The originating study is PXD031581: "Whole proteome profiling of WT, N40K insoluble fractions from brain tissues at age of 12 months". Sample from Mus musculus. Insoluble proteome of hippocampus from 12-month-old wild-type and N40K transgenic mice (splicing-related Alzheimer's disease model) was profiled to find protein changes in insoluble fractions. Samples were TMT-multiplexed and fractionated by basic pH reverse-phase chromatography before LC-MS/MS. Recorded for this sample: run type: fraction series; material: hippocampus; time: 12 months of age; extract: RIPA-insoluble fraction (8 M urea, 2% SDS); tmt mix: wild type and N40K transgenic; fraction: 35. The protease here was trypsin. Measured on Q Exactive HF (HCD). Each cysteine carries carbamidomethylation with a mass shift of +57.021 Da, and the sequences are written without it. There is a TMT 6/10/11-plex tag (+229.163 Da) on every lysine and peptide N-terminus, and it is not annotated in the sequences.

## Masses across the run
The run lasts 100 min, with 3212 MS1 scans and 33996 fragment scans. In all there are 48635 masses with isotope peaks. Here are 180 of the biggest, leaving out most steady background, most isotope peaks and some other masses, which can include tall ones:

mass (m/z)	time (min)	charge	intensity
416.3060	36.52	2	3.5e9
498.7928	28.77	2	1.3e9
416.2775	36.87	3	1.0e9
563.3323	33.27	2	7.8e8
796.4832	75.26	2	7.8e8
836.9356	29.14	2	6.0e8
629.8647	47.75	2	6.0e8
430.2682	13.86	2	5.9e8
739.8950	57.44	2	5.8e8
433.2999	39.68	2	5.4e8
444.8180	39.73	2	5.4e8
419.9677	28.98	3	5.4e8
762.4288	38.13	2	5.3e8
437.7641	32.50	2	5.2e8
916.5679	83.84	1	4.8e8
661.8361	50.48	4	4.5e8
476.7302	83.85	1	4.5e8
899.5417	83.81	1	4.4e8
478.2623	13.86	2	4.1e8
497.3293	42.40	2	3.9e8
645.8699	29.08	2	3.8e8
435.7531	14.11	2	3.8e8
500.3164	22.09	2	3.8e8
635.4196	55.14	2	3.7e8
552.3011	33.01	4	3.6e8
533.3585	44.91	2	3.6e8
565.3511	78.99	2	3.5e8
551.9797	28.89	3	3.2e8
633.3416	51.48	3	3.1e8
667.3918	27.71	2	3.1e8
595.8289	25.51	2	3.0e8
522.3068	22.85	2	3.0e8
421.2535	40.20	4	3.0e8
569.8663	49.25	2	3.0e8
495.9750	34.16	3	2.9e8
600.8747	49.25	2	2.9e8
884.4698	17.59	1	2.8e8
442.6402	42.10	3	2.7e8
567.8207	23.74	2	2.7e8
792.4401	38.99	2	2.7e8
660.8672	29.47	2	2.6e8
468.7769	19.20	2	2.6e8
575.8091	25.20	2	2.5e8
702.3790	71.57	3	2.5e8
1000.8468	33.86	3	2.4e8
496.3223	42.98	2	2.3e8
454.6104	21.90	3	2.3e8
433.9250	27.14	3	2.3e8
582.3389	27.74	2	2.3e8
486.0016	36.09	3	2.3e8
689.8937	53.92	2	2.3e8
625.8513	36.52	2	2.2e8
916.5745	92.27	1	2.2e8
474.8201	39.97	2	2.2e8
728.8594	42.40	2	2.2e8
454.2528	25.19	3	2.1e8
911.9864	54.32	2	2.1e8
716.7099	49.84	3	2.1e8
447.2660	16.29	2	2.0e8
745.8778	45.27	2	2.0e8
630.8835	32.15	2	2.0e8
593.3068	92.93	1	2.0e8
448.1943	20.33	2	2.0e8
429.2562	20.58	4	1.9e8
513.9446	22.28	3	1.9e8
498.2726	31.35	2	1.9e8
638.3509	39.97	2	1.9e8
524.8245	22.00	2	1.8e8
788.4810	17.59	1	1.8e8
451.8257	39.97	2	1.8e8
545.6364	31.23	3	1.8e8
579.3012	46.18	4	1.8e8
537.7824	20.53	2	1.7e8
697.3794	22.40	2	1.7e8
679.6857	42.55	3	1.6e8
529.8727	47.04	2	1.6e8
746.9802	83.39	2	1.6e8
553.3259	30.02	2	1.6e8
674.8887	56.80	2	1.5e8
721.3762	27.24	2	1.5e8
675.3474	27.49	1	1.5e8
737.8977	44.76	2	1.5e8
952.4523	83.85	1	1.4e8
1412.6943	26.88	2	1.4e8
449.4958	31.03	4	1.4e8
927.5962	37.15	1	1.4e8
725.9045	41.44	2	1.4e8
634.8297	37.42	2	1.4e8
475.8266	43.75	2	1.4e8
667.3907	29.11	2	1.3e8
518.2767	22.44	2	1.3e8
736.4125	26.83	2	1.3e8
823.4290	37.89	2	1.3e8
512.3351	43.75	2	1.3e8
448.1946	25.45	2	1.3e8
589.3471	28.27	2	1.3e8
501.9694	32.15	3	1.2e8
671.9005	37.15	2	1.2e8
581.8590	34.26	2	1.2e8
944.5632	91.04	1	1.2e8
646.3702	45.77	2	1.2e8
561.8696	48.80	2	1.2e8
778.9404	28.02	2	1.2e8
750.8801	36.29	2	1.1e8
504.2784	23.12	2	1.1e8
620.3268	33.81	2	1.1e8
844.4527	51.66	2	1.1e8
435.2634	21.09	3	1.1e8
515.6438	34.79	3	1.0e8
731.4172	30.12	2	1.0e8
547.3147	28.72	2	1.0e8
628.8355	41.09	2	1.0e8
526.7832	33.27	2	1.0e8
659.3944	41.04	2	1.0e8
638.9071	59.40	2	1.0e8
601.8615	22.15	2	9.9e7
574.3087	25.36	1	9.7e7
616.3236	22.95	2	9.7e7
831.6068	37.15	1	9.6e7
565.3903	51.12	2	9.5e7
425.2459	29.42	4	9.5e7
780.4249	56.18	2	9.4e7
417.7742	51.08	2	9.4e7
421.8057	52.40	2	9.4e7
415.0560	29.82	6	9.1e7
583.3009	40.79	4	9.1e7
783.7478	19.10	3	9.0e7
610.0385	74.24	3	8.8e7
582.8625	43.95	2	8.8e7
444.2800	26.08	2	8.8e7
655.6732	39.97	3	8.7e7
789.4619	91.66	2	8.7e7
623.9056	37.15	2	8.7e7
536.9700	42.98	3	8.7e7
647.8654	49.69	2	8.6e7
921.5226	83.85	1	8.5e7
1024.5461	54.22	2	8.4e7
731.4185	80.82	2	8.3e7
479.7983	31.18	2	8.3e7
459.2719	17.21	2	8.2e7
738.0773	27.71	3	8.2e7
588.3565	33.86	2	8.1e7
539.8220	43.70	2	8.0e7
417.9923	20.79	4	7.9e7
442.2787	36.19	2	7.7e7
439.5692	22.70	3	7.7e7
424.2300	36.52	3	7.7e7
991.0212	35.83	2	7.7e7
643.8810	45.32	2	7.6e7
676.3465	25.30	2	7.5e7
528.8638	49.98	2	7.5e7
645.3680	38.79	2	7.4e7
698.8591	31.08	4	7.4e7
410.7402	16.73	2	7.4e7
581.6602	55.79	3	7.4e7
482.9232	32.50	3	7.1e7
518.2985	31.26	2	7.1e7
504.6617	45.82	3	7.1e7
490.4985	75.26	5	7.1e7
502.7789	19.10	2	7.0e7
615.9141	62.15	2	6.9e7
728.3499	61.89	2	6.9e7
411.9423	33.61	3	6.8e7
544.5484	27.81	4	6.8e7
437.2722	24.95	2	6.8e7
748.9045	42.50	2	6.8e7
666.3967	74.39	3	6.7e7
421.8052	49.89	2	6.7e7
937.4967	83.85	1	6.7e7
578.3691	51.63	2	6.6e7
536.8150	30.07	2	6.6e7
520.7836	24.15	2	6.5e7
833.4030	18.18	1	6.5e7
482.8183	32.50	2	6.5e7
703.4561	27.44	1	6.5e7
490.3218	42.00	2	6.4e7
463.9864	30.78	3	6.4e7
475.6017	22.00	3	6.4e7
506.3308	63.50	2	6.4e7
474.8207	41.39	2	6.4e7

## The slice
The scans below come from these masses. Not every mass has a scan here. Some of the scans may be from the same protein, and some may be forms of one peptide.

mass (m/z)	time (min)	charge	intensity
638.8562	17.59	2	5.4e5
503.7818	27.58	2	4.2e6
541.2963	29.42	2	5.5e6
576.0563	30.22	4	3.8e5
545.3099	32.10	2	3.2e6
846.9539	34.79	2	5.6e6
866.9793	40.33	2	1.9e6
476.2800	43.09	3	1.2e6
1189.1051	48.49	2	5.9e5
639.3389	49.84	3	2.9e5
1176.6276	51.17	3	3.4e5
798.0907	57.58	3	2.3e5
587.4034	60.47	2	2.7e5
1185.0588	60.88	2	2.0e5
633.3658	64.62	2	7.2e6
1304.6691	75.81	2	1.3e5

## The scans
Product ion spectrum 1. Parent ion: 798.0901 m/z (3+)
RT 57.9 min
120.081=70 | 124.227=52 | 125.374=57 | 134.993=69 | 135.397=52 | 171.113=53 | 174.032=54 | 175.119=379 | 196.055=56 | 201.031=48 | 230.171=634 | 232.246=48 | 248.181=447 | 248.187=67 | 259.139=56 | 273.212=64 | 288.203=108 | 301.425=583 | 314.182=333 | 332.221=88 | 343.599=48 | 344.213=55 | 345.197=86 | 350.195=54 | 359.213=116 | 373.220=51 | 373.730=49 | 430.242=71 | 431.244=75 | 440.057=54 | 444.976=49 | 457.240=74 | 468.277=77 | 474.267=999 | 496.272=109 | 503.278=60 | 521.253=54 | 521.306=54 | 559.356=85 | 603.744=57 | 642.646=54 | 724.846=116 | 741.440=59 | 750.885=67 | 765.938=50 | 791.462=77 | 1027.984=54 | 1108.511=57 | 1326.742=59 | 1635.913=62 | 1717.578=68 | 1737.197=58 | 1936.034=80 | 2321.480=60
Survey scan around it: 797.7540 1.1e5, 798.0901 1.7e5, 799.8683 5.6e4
Leading candidate: unidentified

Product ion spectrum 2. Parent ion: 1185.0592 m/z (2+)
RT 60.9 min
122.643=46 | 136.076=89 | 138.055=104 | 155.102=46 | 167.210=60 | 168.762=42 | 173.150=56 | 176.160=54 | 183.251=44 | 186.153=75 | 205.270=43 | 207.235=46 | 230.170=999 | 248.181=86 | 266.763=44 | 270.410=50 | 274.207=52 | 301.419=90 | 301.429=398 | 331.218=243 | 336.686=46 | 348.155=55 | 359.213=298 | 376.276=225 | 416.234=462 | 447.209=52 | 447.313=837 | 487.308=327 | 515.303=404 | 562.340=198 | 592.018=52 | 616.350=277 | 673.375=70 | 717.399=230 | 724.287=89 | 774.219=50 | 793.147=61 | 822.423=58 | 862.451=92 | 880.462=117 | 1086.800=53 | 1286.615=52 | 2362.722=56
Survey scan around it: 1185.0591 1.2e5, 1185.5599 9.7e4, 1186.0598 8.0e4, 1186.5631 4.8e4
Leading candidate: EGVTTYFSGDCTMEDAK (high)
Protein: Dipeptidyl peptidase 3 (Dpp3, Q99KK7)
Fragment matches:
ion	m/z
y1	376.276
y2	447.313
y3	562.340
y5	822.423
b1	359.213
b2	416.234
b3	515.303
b4	616.350
b5	717.399
b6	880.462
b10	1286.615
y4-H2O	673.375
b6-H2O	862.451
a1	331.218
a3	487.308
Imm-Y	136.076
tag ion	230.170

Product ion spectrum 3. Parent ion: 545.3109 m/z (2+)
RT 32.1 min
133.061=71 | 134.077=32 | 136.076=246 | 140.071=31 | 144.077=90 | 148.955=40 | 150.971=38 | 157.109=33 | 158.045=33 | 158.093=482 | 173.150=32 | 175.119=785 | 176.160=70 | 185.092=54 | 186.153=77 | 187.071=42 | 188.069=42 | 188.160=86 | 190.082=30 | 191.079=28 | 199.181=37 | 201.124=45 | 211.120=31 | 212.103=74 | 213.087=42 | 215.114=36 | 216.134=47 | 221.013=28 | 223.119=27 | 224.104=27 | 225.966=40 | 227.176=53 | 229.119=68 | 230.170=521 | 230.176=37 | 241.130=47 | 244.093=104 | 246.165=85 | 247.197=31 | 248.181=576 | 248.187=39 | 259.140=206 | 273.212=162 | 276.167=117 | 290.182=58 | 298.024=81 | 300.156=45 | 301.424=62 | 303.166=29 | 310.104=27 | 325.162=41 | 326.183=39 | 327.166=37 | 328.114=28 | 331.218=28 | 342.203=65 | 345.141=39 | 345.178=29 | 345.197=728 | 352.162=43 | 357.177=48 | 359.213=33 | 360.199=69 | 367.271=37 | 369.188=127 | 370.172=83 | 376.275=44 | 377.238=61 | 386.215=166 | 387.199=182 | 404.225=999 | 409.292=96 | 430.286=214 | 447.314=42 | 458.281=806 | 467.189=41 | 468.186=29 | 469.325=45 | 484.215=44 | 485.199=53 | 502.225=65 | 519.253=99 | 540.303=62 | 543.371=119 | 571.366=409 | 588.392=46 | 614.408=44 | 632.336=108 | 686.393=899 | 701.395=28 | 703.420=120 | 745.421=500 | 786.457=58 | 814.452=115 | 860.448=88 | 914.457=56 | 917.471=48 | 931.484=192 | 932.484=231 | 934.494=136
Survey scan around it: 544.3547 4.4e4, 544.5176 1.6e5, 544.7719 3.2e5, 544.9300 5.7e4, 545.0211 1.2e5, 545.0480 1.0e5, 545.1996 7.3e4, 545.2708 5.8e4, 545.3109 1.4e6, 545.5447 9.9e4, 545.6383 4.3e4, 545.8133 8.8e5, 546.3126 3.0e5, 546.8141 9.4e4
Leading candidate: DLLDQTR (high)
Protein: Short transient receptor potential channel 4 (Trpc4, Q9QUQ5)
Fragment matches:
ion	m/z
y1	175.119
y2	276.167
y3	404.225
y4	519.253
y5	632.336
y6	745.421
b1	345.197
b2	458.281
b3	571.366
b4	686.393
b5	814.452
y1-H2O	157.109
y1-NH3	158.093
y2-NH3	259.140
y3-H2O	386.215
y3-NH3	387.199
y4-NH3	502.225
a2	430.286
a3	543.371
a5	786.457
LL-CO internal	199.181
LD-CO internal	201.124
LL internal	227.176
LD internal	229.119
DQ internal	244.093
LLD internal	342.203
DQT internal	345.141
LDQ internal	357.177
tag ion	230.170

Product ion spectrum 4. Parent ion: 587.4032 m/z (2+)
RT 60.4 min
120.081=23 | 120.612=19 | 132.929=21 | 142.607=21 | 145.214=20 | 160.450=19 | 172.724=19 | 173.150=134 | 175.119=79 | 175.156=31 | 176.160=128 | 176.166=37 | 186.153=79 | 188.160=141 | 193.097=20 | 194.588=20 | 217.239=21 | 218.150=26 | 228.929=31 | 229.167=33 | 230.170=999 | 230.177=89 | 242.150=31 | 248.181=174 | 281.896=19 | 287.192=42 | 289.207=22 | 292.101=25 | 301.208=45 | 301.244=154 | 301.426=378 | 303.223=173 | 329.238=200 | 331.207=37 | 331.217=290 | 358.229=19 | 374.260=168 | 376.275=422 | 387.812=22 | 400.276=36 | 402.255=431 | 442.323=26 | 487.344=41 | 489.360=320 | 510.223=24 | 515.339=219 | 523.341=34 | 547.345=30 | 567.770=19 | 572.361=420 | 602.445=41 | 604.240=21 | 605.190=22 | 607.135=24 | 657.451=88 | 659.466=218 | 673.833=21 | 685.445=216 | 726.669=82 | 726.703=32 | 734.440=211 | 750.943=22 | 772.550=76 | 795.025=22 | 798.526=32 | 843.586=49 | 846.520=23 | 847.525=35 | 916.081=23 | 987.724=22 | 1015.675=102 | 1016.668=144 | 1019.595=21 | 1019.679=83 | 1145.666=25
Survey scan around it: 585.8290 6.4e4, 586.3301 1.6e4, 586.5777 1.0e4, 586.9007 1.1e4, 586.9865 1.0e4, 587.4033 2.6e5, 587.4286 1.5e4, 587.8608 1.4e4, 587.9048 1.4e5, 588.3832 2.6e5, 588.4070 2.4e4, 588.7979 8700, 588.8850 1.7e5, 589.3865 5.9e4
Leading candidate: TALGILK (high)
Protein: TBC1 domain family member 14 (Tbc1d14, Q8CGA2)
Fragment matches:
ion	m/z
y1	376.275
y2	489.360
y3	602.445
y4	659.466
y5	772.550
y6	843.586
b1	331.217
b2	402.255
b3	515.339
b4	572.361
b5	685.445
b6	798.526
a1	303.223
a2	374.260
a3	487.344
a5	657.451
ALG internal	242.150
tag ion	230.170

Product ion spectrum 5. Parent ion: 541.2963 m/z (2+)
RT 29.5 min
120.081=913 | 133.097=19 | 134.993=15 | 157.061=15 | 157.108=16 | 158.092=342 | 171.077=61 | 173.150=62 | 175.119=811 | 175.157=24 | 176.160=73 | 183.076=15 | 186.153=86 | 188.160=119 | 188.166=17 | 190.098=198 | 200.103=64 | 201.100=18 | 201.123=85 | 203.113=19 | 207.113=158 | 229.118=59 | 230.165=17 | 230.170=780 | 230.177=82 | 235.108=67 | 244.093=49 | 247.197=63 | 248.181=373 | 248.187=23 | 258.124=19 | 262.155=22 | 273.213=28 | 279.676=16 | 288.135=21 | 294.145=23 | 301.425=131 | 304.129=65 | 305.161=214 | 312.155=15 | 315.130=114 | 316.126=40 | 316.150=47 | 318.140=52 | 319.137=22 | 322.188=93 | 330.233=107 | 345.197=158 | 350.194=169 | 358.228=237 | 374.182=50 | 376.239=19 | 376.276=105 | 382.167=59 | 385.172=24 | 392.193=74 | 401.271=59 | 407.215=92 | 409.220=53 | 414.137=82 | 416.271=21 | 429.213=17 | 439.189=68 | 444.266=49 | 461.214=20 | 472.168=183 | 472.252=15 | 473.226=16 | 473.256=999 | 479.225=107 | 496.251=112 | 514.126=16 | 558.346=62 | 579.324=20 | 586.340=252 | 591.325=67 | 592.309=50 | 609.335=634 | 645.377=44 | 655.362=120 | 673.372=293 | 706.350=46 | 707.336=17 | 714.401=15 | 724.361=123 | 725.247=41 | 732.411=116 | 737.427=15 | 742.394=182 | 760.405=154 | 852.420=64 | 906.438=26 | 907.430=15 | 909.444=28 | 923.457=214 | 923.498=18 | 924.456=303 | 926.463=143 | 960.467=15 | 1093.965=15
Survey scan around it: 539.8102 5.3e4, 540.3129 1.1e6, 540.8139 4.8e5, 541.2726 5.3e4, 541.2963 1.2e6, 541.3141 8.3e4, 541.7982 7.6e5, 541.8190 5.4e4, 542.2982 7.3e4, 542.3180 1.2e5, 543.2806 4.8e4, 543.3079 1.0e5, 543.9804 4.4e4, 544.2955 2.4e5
Leading candidate: QDISSFR (high)
Protein: Short transient receptor potential channel 4 (Trpc4, Q9QUQ5) (or a close relative)
Fragment matches:
ion	m/z
y1	175.119
y2	322.188
y3	409.220
y4	496.251
y5	609.335
y6	724.361
b1	358.228
b2	473.256
b3	586.340
b4	673.372
b5	760.405
y1-H2O	157.108
y1-NH3	158.092
y2-NH3	305.161
y3-NH3	392.193
y4-NH3	479.225
y5-H2O	591.325
y5-NH3	592.309
y6-H2O	706.350
y6-NH3	707.336
b4-H2O	655.362
b5-H2O	742.394
a1	330.233
a3	558.346
a4	645.377
a5	732.411
IS internal	201.123
SF-CO internal	207.113
DI internal	229.118
SF internal	235.108
DIS internal	316.150
Imm-F	120.081
tag ion	230.170

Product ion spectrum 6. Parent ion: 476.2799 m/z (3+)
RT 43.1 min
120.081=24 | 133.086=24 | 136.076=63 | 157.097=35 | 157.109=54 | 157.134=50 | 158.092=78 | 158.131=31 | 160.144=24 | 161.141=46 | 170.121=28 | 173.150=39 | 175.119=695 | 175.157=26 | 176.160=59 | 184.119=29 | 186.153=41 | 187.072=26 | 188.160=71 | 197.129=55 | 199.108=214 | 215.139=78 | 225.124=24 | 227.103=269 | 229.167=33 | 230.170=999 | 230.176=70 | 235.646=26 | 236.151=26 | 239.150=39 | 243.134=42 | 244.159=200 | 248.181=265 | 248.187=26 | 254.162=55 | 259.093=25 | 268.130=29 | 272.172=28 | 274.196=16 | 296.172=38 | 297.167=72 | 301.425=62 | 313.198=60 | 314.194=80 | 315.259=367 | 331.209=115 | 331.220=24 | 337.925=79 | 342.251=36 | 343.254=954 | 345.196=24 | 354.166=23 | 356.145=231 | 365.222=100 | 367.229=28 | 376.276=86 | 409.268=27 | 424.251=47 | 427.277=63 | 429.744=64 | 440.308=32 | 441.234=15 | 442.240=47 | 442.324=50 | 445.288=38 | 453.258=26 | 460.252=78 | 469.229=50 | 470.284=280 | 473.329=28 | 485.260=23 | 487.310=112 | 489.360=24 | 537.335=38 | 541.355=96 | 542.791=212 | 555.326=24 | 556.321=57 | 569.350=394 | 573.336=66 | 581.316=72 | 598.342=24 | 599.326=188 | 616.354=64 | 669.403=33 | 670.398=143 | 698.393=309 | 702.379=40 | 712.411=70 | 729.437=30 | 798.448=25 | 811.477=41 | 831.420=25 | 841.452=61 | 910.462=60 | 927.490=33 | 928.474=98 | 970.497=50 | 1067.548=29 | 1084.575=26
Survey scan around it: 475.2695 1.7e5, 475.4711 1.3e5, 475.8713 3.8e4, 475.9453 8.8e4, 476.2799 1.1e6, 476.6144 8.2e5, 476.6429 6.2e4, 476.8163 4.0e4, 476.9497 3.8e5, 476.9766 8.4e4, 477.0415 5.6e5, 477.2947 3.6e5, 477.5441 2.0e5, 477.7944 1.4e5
Leading candidate: IPEELEGVRR (high)
Protein: Phosphatidylinositol 4-kinase alpha (Pi4ka, E9Q3L2)
Fragment matches:
ion	m/z
y1	175.119
y2	331.220
y4	487.310
y4^2+	244.159
y5	616.354
y6	729.437
y6^2+	365.222
y7^2+	429.744
y9	1084.575
y9^2+	542.791
b1	343.254
b2	440.308
b3	569.350
b4	698.393
b5	811.477
y1-H2O	157.109
y1-NH3	158.092
y2-NH3	314.194
y4-NH3^2+	235.646
y5-H2O	598.342
y5-NH3	599.326
y6-NH3	712.411
y7-NH3	841.452
y8-NH3	970.497
y8-H2O^2+	485.260
y9-NH3	1067.548
a1	315.259
a3	541.355
a4	670.398
GV internal	157.097
EG internal	187.072
PE-CO internal	199.108
EL-CO internal	215.139
EL-H2O internal	225.124
PE internal	227.103
EL internal	243.134
EE internal	259.093
GVR internal	313.198
PEE internal	356.145
EGVR internal	442.240
PEEL internal	469.229
tag ion	230.170

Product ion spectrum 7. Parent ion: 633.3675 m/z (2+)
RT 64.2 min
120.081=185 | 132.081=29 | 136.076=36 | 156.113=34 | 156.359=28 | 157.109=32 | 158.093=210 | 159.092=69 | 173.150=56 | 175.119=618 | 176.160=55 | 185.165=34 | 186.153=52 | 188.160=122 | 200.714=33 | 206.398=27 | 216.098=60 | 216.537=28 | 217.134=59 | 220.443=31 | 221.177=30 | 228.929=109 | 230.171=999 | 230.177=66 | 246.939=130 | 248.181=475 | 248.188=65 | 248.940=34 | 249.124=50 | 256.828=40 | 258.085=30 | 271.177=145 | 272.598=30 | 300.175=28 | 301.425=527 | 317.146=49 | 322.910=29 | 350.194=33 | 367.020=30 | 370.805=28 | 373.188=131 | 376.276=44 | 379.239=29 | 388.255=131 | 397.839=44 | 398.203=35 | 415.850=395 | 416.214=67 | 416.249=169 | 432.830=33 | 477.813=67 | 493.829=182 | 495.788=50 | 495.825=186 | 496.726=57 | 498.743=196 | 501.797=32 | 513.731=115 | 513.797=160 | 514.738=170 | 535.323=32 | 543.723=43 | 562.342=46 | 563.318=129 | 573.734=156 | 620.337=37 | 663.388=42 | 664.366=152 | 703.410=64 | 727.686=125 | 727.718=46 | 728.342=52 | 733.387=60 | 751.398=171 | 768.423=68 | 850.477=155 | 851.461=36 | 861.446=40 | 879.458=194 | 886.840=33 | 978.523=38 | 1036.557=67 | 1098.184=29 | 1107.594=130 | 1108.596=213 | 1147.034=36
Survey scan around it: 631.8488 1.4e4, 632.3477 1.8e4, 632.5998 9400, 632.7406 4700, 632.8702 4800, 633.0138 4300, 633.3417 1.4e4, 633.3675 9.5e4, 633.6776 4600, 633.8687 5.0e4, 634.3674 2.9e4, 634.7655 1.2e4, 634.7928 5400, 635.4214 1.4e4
Leading candidate: WFTSQVIR (high)
Protein: Cytoplasmic dynein 1 heavy chain 1 (Dync1h1, Q9JHU4)
Fragment matches:
ion	m/z
y1	175.119
y6	703.410
y7	850.477
b1	416.249
b2	563.318
b3	664.366
b4	751.398
b5	879.458
b6	978.523
y1-H2O	157.109
y1-NH3	158.093
y2-NH3	271.177
b4-H2O	733.387
b5-H2O	861.446
a1	388.255
a2	535.323
a5	851.461
TSQ internal	317.146
TSQV internal	416.214
Imm-F	120.081
Imm-W	159.092
tag ion	230.171

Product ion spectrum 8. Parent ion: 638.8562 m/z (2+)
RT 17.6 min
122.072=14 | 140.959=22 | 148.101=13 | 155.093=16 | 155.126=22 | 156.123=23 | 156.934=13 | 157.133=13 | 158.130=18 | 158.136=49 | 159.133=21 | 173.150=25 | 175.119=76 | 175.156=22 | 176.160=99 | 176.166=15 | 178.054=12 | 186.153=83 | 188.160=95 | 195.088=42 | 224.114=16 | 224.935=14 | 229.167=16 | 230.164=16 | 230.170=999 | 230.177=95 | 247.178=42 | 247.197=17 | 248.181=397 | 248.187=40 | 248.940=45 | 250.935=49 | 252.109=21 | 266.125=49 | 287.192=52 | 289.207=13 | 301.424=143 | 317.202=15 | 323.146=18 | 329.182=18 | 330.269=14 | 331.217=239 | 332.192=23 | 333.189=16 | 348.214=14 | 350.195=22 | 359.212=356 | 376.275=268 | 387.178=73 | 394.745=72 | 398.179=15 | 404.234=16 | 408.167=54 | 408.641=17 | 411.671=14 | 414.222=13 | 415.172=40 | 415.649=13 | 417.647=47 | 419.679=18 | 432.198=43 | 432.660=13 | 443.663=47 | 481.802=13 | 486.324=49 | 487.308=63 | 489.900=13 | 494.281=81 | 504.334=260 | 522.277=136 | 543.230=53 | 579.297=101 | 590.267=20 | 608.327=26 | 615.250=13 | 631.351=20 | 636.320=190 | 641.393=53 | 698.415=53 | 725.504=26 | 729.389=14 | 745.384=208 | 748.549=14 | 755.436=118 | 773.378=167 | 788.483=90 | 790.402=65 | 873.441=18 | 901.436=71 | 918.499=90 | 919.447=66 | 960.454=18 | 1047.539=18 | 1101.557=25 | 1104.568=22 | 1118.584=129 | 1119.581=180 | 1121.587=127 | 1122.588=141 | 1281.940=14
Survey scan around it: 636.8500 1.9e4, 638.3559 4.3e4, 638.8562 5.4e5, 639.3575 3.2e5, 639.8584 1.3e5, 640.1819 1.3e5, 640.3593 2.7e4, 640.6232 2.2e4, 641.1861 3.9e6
Leading candidate: EYGGHQK (high)
Protein: Target of rapamycin complex subunit LST8 (Mlst8, Q9DCJ1)
Fragment matches:
ion	m/z
y1	376.275
y2	504.334
y3	641.393
y4	698.415
y5	755.436
y6	918.499
b1	359.212
b2	522.277
b3	579.297
b4	636.320
b5	773.378
b6	901.436
y2-H2O	486.324
y2-NH3	487.308
a1	331.217
a2	494.281
a4	608.327
a5	745.384
a6	873.441
GGH internal	252.109
GHQ internal	323.146
YGGH internal	415.172
tag ion	230.170

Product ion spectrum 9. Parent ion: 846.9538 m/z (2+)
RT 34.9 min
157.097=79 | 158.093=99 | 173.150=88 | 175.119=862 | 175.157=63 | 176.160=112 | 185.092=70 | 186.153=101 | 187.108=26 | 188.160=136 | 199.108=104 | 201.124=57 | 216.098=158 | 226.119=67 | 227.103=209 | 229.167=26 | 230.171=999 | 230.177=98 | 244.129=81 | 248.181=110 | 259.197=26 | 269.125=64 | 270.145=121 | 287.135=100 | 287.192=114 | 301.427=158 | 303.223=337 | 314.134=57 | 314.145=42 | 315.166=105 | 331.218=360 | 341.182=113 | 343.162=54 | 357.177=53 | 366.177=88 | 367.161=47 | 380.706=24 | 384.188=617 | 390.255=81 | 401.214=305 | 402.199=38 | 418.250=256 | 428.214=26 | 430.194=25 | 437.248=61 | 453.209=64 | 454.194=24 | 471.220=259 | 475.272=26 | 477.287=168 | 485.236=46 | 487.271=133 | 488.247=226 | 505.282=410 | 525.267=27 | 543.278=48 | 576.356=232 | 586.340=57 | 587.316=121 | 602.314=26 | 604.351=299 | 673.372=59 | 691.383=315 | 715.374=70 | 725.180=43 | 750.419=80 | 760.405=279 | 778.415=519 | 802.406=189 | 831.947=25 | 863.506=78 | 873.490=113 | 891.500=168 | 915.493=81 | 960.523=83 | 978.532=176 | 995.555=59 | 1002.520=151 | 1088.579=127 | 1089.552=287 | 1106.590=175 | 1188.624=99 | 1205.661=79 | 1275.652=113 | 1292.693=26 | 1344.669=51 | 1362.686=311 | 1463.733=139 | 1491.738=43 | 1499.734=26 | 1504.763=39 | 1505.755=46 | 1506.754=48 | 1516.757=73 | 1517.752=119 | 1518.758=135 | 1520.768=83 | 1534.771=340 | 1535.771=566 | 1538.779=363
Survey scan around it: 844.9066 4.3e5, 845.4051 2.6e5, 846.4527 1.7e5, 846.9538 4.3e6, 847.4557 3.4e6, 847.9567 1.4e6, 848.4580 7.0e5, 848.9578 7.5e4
Leading candidate: TSSVSSISQVSPER (high)
Protein: Phosphatidylinositol 4-kinase alpha (Pi4ka, E9Q3L2)
Fragment matches:
ion	m/z
y1	175.119
y3	401.214
y4	488.247
y5	587.316
y6	715.374
y7	802.406
y8	915.493
y9	1002.520
y10	1089.552
y11	1188.624
y12	1275.652
y13	1362.686
b1	331.218
b2	418.250
b3	505.282
b4	604.351
b5	691.383
b6	778.415
b7	891.500
b8	978.532
b9	1106.590
b10	1205.661
b11	1292.693
y1-NH3	158.093
y2-NH3	287.135
y3-NH3	384.188
y4-NH3	471.220
y13-H2O	1344.669
b3-H2O	487.271
b4-H2O	586.340
b5-H2O	673.372
b6-H2O	760.405
b7-H2O	873.490
b8-H2O	960.523
b9-H2O	1088.579
a1	303.223
a2	390.255
a3	477.287
a4	576.356
a6	750.419
a7	863.506
SP-CO internal	157.097
SP internal	185.092
SV internal	187.108
PE-CO internal	199.108
SI internal	201.124
SQ internal	216.098
PE internal	227.103
SPE internal	314.134
SQV internal	315.166
SQVS internal	402.199
tag ion	230.171

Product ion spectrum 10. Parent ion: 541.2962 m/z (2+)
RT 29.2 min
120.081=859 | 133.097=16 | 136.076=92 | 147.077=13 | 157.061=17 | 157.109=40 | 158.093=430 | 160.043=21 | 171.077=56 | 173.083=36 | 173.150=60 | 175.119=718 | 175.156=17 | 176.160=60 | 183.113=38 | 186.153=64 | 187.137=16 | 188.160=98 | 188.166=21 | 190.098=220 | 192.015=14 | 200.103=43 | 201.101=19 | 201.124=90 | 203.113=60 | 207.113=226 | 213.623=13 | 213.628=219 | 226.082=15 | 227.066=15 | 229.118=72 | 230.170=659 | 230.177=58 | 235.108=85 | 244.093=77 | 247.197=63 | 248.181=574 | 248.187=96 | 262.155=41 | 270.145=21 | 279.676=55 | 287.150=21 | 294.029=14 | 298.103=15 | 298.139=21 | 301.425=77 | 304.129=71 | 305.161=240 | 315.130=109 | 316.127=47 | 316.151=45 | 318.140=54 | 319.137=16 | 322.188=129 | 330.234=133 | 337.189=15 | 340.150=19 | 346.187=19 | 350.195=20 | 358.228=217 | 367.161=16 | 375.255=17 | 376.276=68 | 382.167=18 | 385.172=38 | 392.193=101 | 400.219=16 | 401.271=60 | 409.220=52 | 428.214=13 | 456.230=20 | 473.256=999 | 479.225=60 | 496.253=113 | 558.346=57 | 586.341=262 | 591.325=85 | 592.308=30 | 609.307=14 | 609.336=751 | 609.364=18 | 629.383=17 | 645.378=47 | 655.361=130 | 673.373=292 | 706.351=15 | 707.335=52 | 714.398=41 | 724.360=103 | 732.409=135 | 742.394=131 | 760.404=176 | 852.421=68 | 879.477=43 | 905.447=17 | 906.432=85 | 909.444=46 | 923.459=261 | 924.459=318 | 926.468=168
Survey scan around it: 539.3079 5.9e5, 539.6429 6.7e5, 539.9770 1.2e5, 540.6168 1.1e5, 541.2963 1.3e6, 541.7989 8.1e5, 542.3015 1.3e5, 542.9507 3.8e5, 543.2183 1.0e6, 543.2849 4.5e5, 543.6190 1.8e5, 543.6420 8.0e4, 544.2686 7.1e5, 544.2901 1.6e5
The same precursor as scan 5 and at about the same time. Shared peaks include scan 5's b4, b5, y1, y2, y3, y4, y5 and y6.
Leading candidate: QDISSFR (high)
Protein: Short transient receptor potential channel 4 (Trpc4, Q9QUQ5) (or a close relative)
Fragment matches:
ion	m/z
y1	175.119
y2	322.188
y3	409.220
y4	496.253
y5	609.336
y6	724.360
b1	358.228
b2	473.256
b3	586.341
b4	673.373
b5	760.404
y1-H2O	157.109
y1-NH3	158.093
y2-NH3	305.161
y3-NH3	392.193
y4-NH3	479.225
y5-H2O	591.325
y5-NH3	592.308
y6-H2O	706.351
y6-NH3	707.335
b2-NH3	456.230
b4-H2O	655.361
b5-H2O	742.394
a1	330.234
a3	558.346
a4	645.378
a5	732.409
IS-H2O internal	183.113
IS internal	201.124
SF-CO internal	207.113
DI internal	229.118
SF internal	235.108
DIS-H2O internal	298.139
DIS internal	316.151
Imm-F	120.081
tag ion	230.170

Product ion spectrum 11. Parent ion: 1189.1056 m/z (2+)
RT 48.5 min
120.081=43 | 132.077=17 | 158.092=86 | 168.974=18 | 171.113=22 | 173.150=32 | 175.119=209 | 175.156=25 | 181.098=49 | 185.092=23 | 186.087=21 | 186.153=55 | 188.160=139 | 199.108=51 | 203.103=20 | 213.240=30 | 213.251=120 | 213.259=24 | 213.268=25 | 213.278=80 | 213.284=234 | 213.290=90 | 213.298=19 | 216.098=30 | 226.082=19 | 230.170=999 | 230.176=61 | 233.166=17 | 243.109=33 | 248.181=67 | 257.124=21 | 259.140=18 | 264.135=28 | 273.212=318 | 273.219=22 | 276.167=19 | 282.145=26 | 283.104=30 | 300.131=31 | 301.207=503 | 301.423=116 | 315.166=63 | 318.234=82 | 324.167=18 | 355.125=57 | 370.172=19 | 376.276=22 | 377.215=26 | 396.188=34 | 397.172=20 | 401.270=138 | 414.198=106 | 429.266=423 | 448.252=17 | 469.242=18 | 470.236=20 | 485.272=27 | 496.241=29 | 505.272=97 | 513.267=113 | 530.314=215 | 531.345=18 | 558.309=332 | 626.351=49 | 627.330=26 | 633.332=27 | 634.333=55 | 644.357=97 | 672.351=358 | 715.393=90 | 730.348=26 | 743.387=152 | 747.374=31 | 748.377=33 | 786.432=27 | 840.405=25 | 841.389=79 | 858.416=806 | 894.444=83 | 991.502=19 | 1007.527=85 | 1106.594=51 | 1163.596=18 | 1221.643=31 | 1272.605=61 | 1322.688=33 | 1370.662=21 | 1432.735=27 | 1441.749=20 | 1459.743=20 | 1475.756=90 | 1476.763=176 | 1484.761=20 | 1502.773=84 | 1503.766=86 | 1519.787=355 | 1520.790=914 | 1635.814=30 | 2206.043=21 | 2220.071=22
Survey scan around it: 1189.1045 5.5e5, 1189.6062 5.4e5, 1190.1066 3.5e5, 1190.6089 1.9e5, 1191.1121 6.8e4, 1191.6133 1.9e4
Leading candidate: AQENADPTTNVLFNQGATTR (high)
Protein: Melanoma-associated antigen D1 (Tro, Q6DIC6)
Fragment matches:
ion	m/z
y1	175.119
y2	276.167
y3	377.215
y4	448.252
y5	505.272
y6	633.332
y7	747.374
y8	894.444
y9	1007.527
y10	1106.594
y14	1519.787
b1	301.207
b2	429.266
b3	558.309
b4	672.351
b5	743.387
b6	858.416
y1-NH3	158.092
y2-NH3	259.140
y7-NH3	730.348
y14-NH3	1502.773
b6-H2O	840.405
b6-NH3	841.389
a1	273.212
a2	401.270
a3	530.314
a4	644.357
a5	715.393
PT-CO internal	171.113
PT-H2O internal	181.098
TT-H2O internal	185.092
NA internal	186.087
PT internal	199.108
TT internal	203.103
TN internal	216.098
NQ internal	243.109
QGA internal	257.124
NQG internal	300.131
TNV internal	315.166
PTTN internal	414.198
PTTNV internal	513.267
PTTNVL internal	626.351
Imm-F	120.081
tag ion	230.170
y14-NH3 iso1	1503.766

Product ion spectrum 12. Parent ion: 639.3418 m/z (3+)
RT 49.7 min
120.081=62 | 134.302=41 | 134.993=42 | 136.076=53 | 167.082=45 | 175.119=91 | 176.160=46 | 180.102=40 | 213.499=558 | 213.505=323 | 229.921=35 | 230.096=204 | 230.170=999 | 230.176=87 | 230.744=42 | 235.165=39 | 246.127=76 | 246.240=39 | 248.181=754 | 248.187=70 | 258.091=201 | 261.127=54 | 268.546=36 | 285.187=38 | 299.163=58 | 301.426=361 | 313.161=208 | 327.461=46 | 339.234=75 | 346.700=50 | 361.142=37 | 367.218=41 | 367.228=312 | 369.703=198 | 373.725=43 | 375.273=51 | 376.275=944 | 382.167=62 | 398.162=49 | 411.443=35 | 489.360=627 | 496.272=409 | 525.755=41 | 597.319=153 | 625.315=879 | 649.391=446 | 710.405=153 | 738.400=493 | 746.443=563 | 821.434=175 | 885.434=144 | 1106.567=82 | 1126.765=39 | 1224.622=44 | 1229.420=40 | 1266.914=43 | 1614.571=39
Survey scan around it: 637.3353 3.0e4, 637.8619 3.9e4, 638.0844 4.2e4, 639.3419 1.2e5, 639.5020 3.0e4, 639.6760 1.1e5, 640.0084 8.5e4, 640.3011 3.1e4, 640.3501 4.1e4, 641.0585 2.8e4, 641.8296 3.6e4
Leading candidate: HEELM[Oxidation]LGDPCLK (high)
Protein: Bifunctional glutamate/proline--tRNA ligase (Eprs1, Q8CGC7)
Fragment matches:
ion	m/z
y1	376.275
y2	489.360
y3	649.391
y4	746.443
y4^2+	373.725
b1	367.228
b2	496.272
b3	625.315
b3^2+	313.161
b4	738.400
b4^2+	369.703
b5	885.434
b5-CH4SO	821.434
b8-CH4SO	1106.567
a1	339.234
a3	597.319
a4	710.405
PC-CO internal	230.096
PC internal	258.091
LM[Oxidation] internal	261.127
tag ion	230.170

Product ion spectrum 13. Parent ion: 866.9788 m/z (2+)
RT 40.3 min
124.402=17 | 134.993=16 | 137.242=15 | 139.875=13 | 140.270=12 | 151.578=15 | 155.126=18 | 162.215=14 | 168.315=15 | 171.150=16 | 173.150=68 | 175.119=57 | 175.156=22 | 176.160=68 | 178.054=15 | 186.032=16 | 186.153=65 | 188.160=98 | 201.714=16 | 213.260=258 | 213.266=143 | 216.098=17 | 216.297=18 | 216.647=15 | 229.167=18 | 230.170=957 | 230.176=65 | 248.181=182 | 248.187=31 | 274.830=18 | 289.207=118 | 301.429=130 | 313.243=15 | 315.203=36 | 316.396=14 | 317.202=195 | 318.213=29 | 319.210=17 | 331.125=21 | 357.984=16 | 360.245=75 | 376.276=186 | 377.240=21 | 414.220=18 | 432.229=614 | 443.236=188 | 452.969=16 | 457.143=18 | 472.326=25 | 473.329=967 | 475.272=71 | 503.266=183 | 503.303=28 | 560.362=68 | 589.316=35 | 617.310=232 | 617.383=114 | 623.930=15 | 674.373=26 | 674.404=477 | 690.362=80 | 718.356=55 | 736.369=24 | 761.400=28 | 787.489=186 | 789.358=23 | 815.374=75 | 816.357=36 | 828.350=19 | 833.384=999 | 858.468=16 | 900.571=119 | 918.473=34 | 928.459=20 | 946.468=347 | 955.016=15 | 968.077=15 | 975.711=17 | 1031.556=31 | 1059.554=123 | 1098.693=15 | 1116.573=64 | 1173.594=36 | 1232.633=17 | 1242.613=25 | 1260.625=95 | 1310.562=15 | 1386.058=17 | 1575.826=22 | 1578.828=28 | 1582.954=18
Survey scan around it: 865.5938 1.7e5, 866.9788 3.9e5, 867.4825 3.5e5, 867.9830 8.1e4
Leading candidate: SDANTDLIGGSPK (high)
Protein: Monocarboxylate transporter 1 (Slc16a1, P53986)
Fragment matches:
ion	m/z
y1	376.276
y2	473.329
y3	560.362
y4	617.383
y5	674.404
y6	787.489
y7	900.571
b1	317.202
b2	432.229
b3	503.266
b4	617.310
b5	718.356
b6	833.384
b7	946.468
b8	1059.554
b9	1116.573
b10	1173.594
b11	1260.625
b2-H2O	414.220
b6-H2O	815.374
b6-NH3	816.357
b7-H2O	928.459
b11-H2O	1242.613
a1	289.207
a3	475.272
a4	589.316
a5	690.362
a7	918.473
a8	1031.556
a11	1232.633
p-NH3^2+	858.468
NT internal	216.098
NTD internal	331.125
tag ion	230.170

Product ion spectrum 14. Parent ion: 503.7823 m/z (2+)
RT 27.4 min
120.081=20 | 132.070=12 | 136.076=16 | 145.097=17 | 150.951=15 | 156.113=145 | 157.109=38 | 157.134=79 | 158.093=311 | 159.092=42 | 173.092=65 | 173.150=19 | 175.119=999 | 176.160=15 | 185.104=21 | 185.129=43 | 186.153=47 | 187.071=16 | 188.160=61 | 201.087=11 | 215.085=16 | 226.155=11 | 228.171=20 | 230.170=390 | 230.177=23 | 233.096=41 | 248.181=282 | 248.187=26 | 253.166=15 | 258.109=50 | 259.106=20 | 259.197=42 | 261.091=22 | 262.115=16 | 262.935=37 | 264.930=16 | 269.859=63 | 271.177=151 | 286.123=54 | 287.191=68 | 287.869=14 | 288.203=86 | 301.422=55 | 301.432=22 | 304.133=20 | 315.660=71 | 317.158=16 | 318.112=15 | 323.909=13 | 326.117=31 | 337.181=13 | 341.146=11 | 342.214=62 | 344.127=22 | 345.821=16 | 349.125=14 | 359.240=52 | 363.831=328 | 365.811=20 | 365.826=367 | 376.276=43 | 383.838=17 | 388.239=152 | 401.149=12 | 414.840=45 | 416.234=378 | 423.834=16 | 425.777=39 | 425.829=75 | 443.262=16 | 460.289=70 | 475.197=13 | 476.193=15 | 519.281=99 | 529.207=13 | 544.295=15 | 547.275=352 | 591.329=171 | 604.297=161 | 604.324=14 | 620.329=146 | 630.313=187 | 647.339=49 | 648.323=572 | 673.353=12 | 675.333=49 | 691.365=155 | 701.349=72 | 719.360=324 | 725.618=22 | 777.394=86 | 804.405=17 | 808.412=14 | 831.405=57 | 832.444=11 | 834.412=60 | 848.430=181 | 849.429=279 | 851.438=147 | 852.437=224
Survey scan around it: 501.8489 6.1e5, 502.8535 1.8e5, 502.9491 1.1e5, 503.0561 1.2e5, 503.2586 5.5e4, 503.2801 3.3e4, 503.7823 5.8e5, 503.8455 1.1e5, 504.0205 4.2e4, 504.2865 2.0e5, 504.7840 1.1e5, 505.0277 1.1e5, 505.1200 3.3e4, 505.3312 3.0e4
Leading candidate: GEMTALR (high)
Protein: Cytoplasmic dynein 1 heavy chain 1 (Dync1h1, Q9JHU4)
Fragment matches:
ion	m/z
y1	175.119
y2	288.203
y3	359.240
y4	460.289
y5	591.329
b1	287.191
b2	416.234
b3	547.275
b4	648.323
b5	719.360
b6	832.444
y1-H2O	157.109
y1-NH3	158.093
y2-NH3	271.177
y3-NH3	342.214
y4-NH3	443.262
b4-H2O	630.313
b5-H2O	701.349
a1	259.197
a2	388.239
a3	519.281
a4	620.329
a5	691.365
TA-CO internal	145.097
AL-CO internal	157.134
TA internal	173.092
AL internal	185.129
MT-H2O internal	215.085
MT internal	233.096
EM internal	261.091
MTA-H2O internal	286.123
MTA internal	304.133
tag ion	230.170

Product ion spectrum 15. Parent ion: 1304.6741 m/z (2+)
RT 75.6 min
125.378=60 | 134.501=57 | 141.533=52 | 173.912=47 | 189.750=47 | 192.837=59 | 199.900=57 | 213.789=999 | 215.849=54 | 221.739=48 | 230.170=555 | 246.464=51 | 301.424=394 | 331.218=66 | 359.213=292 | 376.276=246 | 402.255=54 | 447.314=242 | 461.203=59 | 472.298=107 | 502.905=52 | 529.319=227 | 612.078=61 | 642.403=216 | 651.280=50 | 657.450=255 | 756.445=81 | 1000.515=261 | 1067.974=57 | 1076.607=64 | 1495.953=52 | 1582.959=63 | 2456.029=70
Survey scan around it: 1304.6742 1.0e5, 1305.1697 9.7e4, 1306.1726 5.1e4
Leading candidate: EIGINEDQFQEACTSPLAK (high)
Protein: Cilia- and flagella-associated protein 36 (Cfap36, Q8C6E0)
Fragment matches:
ion	m/z
y1	376.276
y2	447.314
y4	657.450
y8	1076.607
b1	359.213
b2	472.298
b3	529.319
b4	642.403
b5	756.445
b7	1000.515
a1	331.218
tag ion	230.170

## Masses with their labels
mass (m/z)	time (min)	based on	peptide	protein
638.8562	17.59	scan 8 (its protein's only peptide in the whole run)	EYGGHQK	Mlst8 (rests on one peptide)
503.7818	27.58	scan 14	GEMTALR	Dync1h1
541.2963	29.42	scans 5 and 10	QDISSFR	Trpc4 (or a close relative)
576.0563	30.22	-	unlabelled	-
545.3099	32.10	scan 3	DLLDQTR	Trpc4
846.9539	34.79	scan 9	TSSVSSISQVSPER	Pi4ka
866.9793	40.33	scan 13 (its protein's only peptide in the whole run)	SDANTDLIGGSPK	Slc16a1 (rests on one peptide)
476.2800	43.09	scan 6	IPEELEGVRR	Pi4ka
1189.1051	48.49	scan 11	AQENADPTTNVLFNQGATTR	Tro
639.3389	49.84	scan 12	HEELM[Oxidation]LGDPCLK	Eprs1
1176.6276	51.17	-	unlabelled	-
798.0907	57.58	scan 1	unlabelled	-
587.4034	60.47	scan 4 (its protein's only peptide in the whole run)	TALGILK	Tbc1d14 (rests on one peptide)
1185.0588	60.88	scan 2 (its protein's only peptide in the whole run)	EGVTTYFSGDCTMEDAK	Dpp3 (rests on one peptide)
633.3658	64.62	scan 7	WFTSQVIR	Dync1h1
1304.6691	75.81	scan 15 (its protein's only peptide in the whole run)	EIGINEDQFQEACTSPLAK	Cfap36 (rests on one peptide)

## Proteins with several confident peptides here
- Scans 3, 5 and 10: 2 peptides of Short transient receptor potential channel 4 (Trpc4, Q9QUQ5). These scans cover residues 254-260 and 741-747 of its 974 residues. 1 of the peptides could also come from a close relative.
- Scans 6 and 9: 2 peptides of Phosphatidylinositol 4-kinase alpha (Pi4ka, E9Q3L2). These scans cover residues 222-231 and 258-271 of its 2105 residues.
- Scans 7 and 14: 2 peptides of Cytoplasmic dynein 1 heavy chain 1 (Dync1h1, Q9JHU4). These scans cover residues 2171-2177 and 3051-3058 of its 4644 residues.